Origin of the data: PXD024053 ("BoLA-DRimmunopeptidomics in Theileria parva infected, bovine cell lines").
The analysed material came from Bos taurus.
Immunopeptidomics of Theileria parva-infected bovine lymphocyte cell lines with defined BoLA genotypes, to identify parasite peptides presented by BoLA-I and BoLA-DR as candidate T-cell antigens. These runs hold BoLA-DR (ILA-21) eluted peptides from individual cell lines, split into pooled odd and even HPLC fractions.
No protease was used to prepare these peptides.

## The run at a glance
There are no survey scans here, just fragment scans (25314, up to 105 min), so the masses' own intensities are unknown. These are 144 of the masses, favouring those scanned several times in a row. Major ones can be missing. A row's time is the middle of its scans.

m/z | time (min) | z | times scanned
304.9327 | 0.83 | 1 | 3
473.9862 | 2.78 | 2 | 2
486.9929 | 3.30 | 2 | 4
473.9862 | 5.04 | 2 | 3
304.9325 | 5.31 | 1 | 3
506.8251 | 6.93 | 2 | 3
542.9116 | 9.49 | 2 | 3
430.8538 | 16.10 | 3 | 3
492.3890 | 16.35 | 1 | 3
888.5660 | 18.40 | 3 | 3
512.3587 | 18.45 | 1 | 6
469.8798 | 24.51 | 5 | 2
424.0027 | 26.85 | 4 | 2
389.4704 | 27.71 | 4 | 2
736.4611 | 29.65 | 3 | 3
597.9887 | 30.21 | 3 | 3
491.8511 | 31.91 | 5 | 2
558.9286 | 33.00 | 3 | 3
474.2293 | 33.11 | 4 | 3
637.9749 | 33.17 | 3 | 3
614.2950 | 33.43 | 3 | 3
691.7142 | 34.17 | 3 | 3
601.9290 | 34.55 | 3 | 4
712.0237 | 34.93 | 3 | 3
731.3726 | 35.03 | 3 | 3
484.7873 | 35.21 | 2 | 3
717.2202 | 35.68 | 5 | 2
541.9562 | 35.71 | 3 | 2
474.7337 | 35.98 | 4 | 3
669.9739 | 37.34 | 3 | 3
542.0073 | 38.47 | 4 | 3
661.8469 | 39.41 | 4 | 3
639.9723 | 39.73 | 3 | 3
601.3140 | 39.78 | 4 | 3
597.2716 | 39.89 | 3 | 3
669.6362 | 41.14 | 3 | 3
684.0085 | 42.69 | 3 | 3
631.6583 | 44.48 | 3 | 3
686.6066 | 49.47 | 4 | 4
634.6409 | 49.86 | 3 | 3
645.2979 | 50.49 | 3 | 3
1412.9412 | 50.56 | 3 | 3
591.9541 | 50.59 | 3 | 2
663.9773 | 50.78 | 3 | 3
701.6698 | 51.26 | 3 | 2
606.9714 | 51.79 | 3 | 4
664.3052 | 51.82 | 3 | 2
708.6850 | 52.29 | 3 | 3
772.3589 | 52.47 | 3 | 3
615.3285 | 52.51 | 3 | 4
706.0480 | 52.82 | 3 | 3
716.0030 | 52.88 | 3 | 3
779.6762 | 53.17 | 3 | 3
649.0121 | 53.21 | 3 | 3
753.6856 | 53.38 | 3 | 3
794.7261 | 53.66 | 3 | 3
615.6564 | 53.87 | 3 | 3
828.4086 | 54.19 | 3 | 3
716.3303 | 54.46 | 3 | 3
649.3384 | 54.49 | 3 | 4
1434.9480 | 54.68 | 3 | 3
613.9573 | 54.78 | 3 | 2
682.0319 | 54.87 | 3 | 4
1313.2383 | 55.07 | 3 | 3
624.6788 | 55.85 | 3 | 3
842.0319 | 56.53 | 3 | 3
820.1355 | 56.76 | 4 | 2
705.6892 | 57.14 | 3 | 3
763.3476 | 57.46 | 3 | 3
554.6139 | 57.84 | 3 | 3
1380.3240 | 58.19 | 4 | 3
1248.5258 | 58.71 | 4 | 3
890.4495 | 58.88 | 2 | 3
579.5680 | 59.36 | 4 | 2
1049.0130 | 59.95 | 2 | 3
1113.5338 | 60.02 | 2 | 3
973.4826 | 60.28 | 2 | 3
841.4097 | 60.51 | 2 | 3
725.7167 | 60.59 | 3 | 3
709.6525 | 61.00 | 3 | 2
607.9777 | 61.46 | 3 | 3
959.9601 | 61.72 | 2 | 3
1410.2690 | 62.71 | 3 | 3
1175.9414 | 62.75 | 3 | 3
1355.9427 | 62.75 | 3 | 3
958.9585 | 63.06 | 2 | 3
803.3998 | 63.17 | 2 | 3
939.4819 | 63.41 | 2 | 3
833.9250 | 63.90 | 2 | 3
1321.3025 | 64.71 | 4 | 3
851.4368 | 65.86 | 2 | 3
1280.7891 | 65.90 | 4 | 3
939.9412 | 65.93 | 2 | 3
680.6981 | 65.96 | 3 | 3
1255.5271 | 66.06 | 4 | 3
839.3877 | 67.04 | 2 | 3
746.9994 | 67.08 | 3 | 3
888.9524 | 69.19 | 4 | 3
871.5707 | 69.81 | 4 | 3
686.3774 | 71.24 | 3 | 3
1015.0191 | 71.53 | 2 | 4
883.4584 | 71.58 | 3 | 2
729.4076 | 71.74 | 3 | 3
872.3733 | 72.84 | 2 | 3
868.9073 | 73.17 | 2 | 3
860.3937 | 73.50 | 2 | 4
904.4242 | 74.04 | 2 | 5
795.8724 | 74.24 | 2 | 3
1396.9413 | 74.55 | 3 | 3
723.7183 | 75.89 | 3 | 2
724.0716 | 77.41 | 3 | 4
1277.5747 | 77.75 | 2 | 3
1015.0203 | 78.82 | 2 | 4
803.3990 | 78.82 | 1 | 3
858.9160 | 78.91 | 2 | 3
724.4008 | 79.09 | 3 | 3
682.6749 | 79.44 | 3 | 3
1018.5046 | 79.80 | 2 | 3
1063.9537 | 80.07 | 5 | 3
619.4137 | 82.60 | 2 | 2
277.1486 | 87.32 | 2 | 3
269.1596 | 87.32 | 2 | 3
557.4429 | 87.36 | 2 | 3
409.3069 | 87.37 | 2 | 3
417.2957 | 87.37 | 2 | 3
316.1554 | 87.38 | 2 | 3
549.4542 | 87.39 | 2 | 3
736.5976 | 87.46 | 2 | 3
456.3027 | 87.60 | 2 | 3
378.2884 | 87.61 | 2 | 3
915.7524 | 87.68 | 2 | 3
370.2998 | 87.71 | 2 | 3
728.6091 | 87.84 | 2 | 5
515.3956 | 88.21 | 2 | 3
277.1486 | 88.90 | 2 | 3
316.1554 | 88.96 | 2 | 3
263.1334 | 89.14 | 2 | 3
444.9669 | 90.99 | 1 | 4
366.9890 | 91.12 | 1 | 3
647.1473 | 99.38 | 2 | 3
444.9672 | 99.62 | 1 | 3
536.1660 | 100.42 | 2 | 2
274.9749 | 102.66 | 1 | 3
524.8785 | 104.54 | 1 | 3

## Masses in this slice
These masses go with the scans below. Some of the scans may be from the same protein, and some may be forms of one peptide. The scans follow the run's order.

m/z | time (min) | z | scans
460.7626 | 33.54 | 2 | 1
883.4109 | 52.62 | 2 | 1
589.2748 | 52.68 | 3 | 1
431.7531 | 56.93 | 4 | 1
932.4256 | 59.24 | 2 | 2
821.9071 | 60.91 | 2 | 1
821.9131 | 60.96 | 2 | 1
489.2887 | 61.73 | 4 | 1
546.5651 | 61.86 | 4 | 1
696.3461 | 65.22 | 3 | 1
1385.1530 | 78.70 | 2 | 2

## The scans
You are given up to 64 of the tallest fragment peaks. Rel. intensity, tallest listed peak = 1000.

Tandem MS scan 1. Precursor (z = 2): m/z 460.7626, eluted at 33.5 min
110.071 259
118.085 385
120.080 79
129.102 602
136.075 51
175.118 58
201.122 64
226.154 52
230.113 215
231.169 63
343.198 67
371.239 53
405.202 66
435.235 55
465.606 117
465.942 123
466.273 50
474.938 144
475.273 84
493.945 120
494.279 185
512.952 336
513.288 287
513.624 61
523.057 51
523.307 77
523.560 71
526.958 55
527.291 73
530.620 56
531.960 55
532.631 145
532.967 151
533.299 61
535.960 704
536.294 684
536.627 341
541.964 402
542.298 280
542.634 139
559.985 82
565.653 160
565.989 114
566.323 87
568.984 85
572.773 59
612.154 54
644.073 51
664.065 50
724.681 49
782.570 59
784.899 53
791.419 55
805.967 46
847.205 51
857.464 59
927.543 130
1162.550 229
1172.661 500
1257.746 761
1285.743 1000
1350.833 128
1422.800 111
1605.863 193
Marked peaks: nothing assigned
Putative peptide: unknown

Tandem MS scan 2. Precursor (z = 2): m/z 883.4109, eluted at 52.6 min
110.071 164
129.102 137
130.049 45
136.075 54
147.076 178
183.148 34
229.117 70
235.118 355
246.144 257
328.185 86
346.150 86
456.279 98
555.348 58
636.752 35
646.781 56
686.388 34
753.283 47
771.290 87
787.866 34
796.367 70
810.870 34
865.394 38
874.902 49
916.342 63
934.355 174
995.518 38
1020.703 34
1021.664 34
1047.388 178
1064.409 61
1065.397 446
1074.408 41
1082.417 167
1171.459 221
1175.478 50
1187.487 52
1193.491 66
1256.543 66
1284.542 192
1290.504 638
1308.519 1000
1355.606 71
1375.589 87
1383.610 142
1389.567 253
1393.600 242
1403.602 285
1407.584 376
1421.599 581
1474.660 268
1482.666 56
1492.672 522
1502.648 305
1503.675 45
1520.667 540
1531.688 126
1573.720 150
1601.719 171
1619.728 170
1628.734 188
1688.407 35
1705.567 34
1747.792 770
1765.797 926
Marked peaks: {"147.076": "y1 +Q", "246.144": "y2 +V", "995.518": "y8", "1531.688": "y12", "1628.734": "y13 +P", "235.118": "b2 +HP", "771.290": "b6", "934.355": "b7 +Y", "1065.397": "b8 +M", "1193.491": "b9 +K", "1308.519": "b10 +D", "1421.599": "b11 +I", "1520.667": "b12 +V", "1619.728": "b13 +V", "130.049": "y1-NH3", "229.117": "y2-NH3", "328.185": "y3-NH3", "346.150": "b3-H2O", "753.283": "b6-H2O", "916.342": "b7-H2O", "1047.388": "b8-H2O", "1175.478": "b9-H2O", "1290.504": "b10-H2O", "1502.648": "b12-H2O", "1601.719": "b13-H2O", "1393.600": "a11", "1492.672": "a12", "1765.797": "p", "456.279": "internal KDIV", "110.071": "H immonium", "136.075": "Y immonium"}
Putative peptide: HPEEYDYMKDIVVQ
Match probability: 0.99

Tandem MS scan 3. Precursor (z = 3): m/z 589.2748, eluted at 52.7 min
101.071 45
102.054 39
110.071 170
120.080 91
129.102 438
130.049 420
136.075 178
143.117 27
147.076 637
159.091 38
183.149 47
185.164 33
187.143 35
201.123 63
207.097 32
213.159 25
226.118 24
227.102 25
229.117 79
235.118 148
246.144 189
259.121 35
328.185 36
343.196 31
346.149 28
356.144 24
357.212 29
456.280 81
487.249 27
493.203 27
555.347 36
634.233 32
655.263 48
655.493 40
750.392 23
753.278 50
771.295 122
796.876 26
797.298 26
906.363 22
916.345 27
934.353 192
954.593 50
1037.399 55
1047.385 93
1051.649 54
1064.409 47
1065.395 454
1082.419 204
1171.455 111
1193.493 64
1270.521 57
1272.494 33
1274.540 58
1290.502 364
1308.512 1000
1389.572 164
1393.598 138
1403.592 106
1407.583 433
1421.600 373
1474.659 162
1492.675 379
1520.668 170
The same neutral mass as scan 2, in a different charge state and at about the same time. The peaks in common include that scan's b7, b8, b9, b10, b11, b12, y1 and y2.
Marked peaks: {"147.076": "y1 +Q", "246.144": "y2 +V", "235.118": "b2 +HP", "493.203": "b4 +EE", "771.295": "b6 +YD", "934.353": "b7 +Y", "1065.395": "b8 +M", "1193.493": "b9 +K", "1308.512": "b10 +D", "1421.600": "b11 +I", "1520.668": "b12 +V", "130.049": "y1-NH3", "229.117": "y2-NH3", "328.185": "y3-NH3", "346.149": "b3-H2O", "753.278": "b6-H2O", "916.345": "b7-H2O", "1047.385": "b8-H2O", "1290.502": "b10-H2O", "1403.592": "b11-H2O", "906.363": "a7", "1037.399": "a8", "1393.598": "a11", "1492.675": "a12", "185.164": "internal IV-CO", "213.159": "internal IV", "227.102": "internal PE", "356.144": "internal PEE", "357.212": "internal KDI", "456.280": "internal KDIV", "634.233": "internal PEEYD", "797.298": "internal PEEYDY", "101.071": "Q immonium", "102.054": "E immonium", "110.071": "H immonium", "136.075": "Y immonium"}
Putative peptide: HPEEYDYMKDIVVQ
Match probability: 0.99

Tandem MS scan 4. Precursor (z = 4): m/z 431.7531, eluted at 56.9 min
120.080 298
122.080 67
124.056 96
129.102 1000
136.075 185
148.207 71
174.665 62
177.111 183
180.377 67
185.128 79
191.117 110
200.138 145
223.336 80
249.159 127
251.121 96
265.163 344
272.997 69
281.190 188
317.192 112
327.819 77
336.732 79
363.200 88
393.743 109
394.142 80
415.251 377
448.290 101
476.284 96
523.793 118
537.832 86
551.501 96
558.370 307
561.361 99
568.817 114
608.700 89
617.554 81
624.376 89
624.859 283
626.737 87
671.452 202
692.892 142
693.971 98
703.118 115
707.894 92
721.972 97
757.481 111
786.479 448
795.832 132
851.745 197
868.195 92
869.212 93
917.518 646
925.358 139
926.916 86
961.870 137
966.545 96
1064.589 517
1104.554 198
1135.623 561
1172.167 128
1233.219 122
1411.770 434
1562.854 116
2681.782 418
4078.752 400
Marked peaks: {"317.192": "y3 +RAA", "558.370": "y5 +KL", "671.452": "y6 +L", "786.479": "y7 +D", "393.743": "y7++", "917.518": "y8 +M", "1064.589": "y9 +F", "1135.623": "y10 +A", "624.859": "y11++ +L", "1411.770": "y12 +Y", "185.128": "b2 +LA", "476.284": "b4 +KY", "523.793": "y9-H2O++", "448.290": "a4", "363.200": "internal AKY", "394.142": "internal FMD", "120.080": "F immonium", "136.075": "Y immonium"}
Putative peptide: LAKYLAFMDLKLRAA
Match probability: 0.99

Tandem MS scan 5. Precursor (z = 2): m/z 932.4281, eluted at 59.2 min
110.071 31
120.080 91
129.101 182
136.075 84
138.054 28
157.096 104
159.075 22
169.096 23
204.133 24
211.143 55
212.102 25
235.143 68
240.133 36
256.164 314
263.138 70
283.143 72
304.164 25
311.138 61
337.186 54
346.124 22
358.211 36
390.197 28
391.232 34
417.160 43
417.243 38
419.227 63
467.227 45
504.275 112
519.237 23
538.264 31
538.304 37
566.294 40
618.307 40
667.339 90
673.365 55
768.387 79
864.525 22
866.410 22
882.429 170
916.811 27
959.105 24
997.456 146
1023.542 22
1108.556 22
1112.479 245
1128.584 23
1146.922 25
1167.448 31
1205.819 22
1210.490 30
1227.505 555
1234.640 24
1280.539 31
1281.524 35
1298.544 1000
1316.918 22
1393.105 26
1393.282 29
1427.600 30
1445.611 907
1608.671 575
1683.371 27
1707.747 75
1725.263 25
Marked peaks: {"417.243": "y3 +REL", "504.275": "y4 +S", "667.339": "y5 +Y", "768.387": "y6 +T", "882.429": "y7 +N", "997.456": "y8 +D", "1112.479": "y9 +D", "1227.505": "y10 +D", "1298.544": "y11 +A", "1445.611": "y12 +F", "1608.671": "y13 +Y", "1707.747": "y14 +V", "157.096": "b2 +GV", "256.164": "b3 +V", "419.227": "b4 +Y", "566.294": "b5 +F", "1210.490": "y10-NH3", "1280.539": "y11-H2O", "1281.524": "y11-NH3", "1427.600": "y12-H2O", "129.101": "a2", "391.232": "a4", "538.304": "a5", "235.143": "internal VY-CO", "263.138": "internal VY", "283.143": "internal YF-CO", "311.138": "internal YF", "120.080": "F immonium", "136.075": "Y immonium"}
Putative peptide: GVVYFADDDNTYSREL
Match probability: 0.99

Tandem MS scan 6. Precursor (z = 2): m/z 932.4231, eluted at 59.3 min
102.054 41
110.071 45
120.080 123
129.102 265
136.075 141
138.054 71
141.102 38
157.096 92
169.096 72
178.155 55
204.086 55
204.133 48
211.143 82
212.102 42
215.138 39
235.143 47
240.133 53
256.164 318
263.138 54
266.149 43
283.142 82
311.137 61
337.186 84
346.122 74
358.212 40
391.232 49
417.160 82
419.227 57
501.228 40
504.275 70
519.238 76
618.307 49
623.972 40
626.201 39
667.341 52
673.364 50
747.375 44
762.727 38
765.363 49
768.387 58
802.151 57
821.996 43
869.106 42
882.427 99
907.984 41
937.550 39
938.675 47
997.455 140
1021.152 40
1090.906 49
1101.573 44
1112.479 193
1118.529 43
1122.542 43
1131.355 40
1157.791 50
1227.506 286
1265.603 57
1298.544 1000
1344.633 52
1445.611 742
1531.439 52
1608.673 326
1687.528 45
The same precursor as scan 5 and at about the same time. The peaks in common include that scan's y6, y7, y8, y9, y10, y11, y12 and y13.
Marked peaks: {"504.275": "y4", "667.341": "y5 +Y", "768.387": "y6 +T", "882.427": "y7 +N", "997.455": "y8 +D", "1112.479": "y9 +D", "1227.506": "y10 +D", "1298.544": "y11 +A", "1445.611": "y12 +F", "1608.673": "y13 +Y", "157.096": "b2 +GV", "256.164": "b3 +V", "419.227": "b4 +Y", "129.102": "a2", "391.232": "a4", "235.143": "internal VY-CO", "263.138": "internal VY", "283.142": "internal YF-CO", "311.137": "internal YF", "102.054": "E immonium", "120.080": "F immonium", "136.075": "Y immonium"}
Putative peptide: GVVYFADDDNTYSREL
Match probability: 0.99

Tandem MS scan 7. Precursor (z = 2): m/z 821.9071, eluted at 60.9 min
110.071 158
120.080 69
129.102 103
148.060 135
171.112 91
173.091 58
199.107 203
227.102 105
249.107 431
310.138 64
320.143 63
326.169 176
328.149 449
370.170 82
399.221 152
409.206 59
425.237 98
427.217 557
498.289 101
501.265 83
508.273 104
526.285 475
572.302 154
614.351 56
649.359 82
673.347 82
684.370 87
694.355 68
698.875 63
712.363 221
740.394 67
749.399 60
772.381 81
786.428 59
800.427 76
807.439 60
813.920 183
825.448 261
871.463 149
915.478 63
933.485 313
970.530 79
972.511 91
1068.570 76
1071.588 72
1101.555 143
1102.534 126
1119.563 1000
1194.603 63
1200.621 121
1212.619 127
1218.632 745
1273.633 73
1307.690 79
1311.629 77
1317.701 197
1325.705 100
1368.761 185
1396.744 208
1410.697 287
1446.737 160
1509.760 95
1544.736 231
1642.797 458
Marked peaks: {"370.170": "y3 +HVD", "1102.534": "y11", "1273.633": "b13", "1410.697": "b14 +H", "1509.760": "b15 +V", "1642.797": "p", "110.071": "H immonium"}
Putative peptide: VPGTWSSSASSILHVD
Match probability: 0.90

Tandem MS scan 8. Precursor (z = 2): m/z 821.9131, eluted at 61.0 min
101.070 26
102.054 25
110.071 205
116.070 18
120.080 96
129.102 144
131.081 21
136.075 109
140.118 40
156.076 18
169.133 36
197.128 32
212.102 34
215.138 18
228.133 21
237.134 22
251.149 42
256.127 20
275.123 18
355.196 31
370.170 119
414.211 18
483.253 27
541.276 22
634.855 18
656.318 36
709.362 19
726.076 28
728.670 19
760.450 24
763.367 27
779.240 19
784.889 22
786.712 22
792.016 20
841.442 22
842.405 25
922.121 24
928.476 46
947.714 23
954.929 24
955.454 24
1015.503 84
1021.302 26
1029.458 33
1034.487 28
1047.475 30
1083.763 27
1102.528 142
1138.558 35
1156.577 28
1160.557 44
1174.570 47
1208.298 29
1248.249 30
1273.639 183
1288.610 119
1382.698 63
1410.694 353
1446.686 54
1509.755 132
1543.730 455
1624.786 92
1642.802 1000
The same precursor as scan 7 and at about the same time. Recurring here: scan 7's b13, b14, b15, y3 and y11.
Marked peaks: {"370.170": "y3 +HVD", "483.253": "y4 +L", "841.442": "y8", "928.476": "y9 +S", "1015.503": "y10 +S", "1102.528": "y11 +S", "1288.610": "y12 +W", "1446.686": "y14 +GT", "1543.730": "y15 +P", "197.128": "b2 +VP", "355.196": "b4 +GT", "541.276": "b5 +W", "1047.475": "b11", "1160.557": "b12 +I", "1273.639": "b13 +L", "1410.694": "b14 +H", "1509.755": "b15 +V", "763.367": "y15-H2O++", "1029.458": "b11-H2O", "169.133": "a2", "1382.698": "a14", "1642.802": "p", "237.134": "internal HV", "251.149": "internal LH", "256.127": "internal PGT", "110.071": "H immonium"}
Putative peptide: VPGTWSSSASSILHVD
Match probability: 0.90

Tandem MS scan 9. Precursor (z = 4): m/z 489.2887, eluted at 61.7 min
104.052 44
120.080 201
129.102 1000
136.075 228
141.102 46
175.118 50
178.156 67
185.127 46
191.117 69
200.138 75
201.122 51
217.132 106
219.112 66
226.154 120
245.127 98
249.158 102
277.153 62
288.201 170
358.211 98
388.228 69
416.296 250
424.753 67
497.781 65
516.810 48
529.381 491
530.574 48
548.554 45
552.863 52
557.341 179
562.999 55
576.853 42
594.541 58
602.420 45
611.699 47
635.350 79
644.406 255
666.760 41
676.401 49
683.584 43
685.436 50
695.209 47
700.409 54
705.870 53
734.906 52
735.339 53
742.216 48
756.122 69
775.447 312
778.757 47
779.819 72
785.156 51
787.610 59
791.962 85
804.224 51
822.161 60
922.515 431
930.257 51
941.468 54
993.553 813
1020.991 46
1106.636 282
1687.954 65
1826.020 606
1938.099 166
Marked peaks: {"175.118": "y1 +R", "288.201": "y2 +L", "416.296": "y3 +K", "529.381": "y4 +L", "644.406": "y5 +D", "775.447": "y6 +M", "388.228": "y6++", "922.515": "y7 +F", "993.553": "y8 +A", "1106.636": "y9 +L", "635.350": "y10++ +Y", "1826.020": "y15", "226.154": "b2 +KP", "557.341": "b5 +FLA", "685.436": "b6 +K", "424.753": "b7++ +Y", "516.810": "b9++ +LA", "200.138": "y3-NH3++", "185.127": "internal LA", "191.117": "internal AF-CO", "217.132": "internal PF-CO", "219.112": "internal AF", "245.127": "internal PF", "249.158": "internal YL-CO", "277.153": "internal YL", "358.211": "internal PFL", "104.052": "M immonium", "120.080": "F immonium", "136.075": "Y immonium"}
Putative peptide: KPFLAKYLAFMDLKLR
Match probability: 0.99

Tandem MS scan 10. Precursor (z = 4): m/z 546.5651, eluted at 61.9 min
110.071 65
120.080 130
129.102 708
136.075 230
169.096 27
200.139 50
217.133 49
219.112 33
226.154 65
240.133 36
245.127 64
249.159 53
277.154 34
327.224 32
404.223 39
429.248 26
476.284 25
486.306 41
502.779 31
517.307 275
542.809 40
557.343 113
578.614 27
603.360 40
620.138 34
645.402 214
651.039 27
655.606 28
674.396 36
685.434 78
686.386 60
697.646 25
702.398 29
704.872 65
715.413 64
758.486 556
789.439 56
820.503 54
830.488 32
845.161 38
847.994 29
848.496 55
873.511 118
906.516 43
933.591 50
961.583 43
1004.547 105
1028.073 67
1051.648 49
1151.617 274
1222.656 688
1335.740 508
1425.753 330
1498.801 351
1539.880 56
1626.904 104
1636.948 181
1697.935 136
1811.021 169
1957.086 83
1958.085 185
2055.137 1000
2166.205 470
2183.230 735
Compared with scan 9, this peptide measures about 229.11 Da heavier. Shared peaks include scan 9's b2, b5 and b6. Shifted by that mass: that scan's y1 to 404.223 (y4 here), y2 to 517.307 (y5 here), y3 to 645.402 (y6 here), y4 to 758.486 (y7 here), y5 to 873.511 (y8 here).
Marked peaks: {"404.223": "y4", "517.307": "y5 +L", "645.402": "y6 +K", "758.486": "y7 +L", "873.511": "y8 +D", "1004.547": "y9 +M", "502.779": "y9++", "1151.617": "y10 +F", "1222.656": "y11 +A", "1335.740": "y12 +L", "1498.801": "y13 +Y", "1626.904": "y14 +K", "1697.935": "y15 +A", "1811.021": "y16 +L", "1958.085": "y17 +F", "2055.137": "y18 +P", "1028.073": "y18++", "226.154": "b2 +KP", "486.306": "b4 +FL", "557.343": "b5 +A", "685.434": "b6 +K", "848.496": "b7 +Y", "961.583": "b8 +L", "1425.753": "b12", "830.488": "b7-H2O", "704.872": "b12-NH3++", "820.503": "a7", "933.591": "a8", "2183.230": "p", "200.139": "internal AK", "217.133": "internal PF-CO", "219.112": "internal AF", "245.127": "internal PF", "249.159": "internal YL-CO", "277.154": "internal YL", "429.248": "internal PFLA", "476.284": "internal LAKY", "120.080": "F immonium", "136.075": "Y immonium"}
Putative peptide: KPFLAKYLAFMDLKLRAAS
Match probability: 0.99

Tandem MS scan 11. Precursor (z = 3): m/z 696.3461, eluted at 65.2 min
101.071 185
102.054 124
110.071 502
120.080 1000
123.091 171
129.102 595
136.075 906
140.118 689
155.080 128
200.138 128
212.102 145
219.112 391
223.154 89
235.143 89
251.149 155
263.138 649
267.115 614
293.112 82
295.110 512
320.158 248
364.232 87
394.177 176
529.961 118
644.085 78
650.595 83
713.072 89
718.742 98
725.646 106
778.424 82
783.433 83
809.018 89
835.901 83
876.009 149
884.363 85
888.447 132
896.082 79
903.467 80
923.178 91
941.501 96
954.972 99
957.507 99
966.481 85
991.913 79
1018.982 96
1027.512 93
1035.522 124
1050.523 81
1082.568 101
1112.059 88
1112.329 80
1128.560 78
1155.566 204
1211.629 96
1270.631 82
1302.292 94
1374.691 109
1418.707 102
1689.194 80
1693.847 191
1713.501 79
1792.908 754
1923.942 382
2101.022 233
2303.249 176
Marked peaks: {"263.138": "y2 +PF", "320.158": "y3 +G", "1027.512": "y9", "1270.631": "y11 +DK", "1693.847": "y14 +YLF", "1792.908": "y15 +V", "1923.942": "y16 +M", "295.110": "b2 +YM", "394.177": "b3 +V", "888.447": "y15-NH3++", "267.115": "a2", "155.080": "internal GP", "293.112": "internal YE", "102.054": "E immonium", "120.080": "F immonium", "136.075": "Y immonium"}
Putative peptide: YMVYLFDKSKTVYEGPF
Match probability: 0.90

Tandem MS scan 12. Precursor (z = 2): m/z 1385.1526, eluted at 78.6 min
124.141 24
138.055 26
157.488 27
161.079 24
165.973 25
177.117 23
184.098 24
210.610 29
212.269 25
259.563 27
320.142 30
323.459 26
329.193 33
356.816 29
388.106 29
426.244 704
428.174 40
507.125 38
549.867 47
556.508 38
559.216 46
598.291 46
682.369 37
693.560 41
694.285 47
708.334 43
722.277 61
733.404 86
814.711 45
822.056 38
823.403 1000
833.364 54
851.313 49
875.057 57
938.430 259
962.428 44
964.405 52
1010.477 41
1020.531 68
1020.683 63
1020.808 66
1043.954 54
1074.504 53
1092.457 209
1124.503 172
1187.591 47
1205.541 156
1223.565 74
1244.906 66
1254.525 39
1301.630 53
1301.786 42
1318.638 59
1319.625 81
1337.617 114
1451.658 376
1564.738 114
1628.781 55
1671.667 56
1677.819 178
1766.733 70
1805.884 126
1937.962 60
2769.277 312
Marked peaks: {"329.193": "y3 +GRP", "426.244": "y4 +P", "598.291": "y6 +GD", "823.403": "y8 +PQ", "938.430": "y9 +D", "1124.503": "y10 +W", "1223.565": "y11 +V", "1337.617": "y12 +N", "1451.658": "y13 +N", "1564.738": "y14 +L", "1677.819": "y15 +L", "1805.884": "y16 +Q", "1319.625": "y23++", "559.216": "b5", "722.277": "b6 +Y", "851.313": "b7 +E", "964.405": "b8 +L", "1092.457": "b9 +Q", "1205.541": "b10 +L", "1318.638": "b11 +L", "708.334": "y7-H2O", "694.285": "a6", "2769.277": "p", "428.174": "internal PSDQ"}
Putative peptide: MPSDQYELQLLNNVWDPQGDPGRP
Match probability: 0.99

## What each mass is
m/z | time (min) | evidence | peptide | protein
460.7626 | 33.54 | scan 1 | unknown | -
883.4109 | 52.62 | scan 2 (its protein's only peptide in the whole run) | HPEEYDYMKDIVVQ | CALU (rests on one peptide)
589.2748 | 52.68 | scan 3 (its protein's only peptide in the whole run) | HPEEYDYMKDIVVQ | CALU (rests on one peptide)
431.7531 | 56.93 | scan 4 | LAKYLAFMDLKLRAA | NUP210
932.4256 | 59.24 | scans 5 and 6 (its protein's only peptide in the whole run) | GVVYFADDDNTYSREL | B3GAT3 (rests on one peptide)
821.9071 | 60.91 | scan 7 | VPGTWSSSASSILHVD | NUP210
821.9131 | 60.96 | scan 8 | VPGTWSSSASSILHVD | NUP210
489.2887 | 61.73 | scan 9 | KPFLAKYLAFMDLKLR | NUP210
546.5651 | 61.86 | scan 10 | KPFLAKYLAFMDLKLRAAS | NUP210
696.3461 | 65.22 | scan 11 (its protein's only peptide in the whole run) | YMVYLFDKSKTVYEGPF | CHUK (rests on one peptide)
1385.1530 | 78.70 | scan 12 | MPSDQYELQLLNNVWDPQGDPGRP | NUP210

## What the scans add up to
- Scans 4, 7, 8, 9, 10 and 12: 5 peptides of Nucleoporin 210 (NUP210, F1MPW7). These scans cover residues 278-301, 1009-1027 and 1506-1521 of its 1889 residues.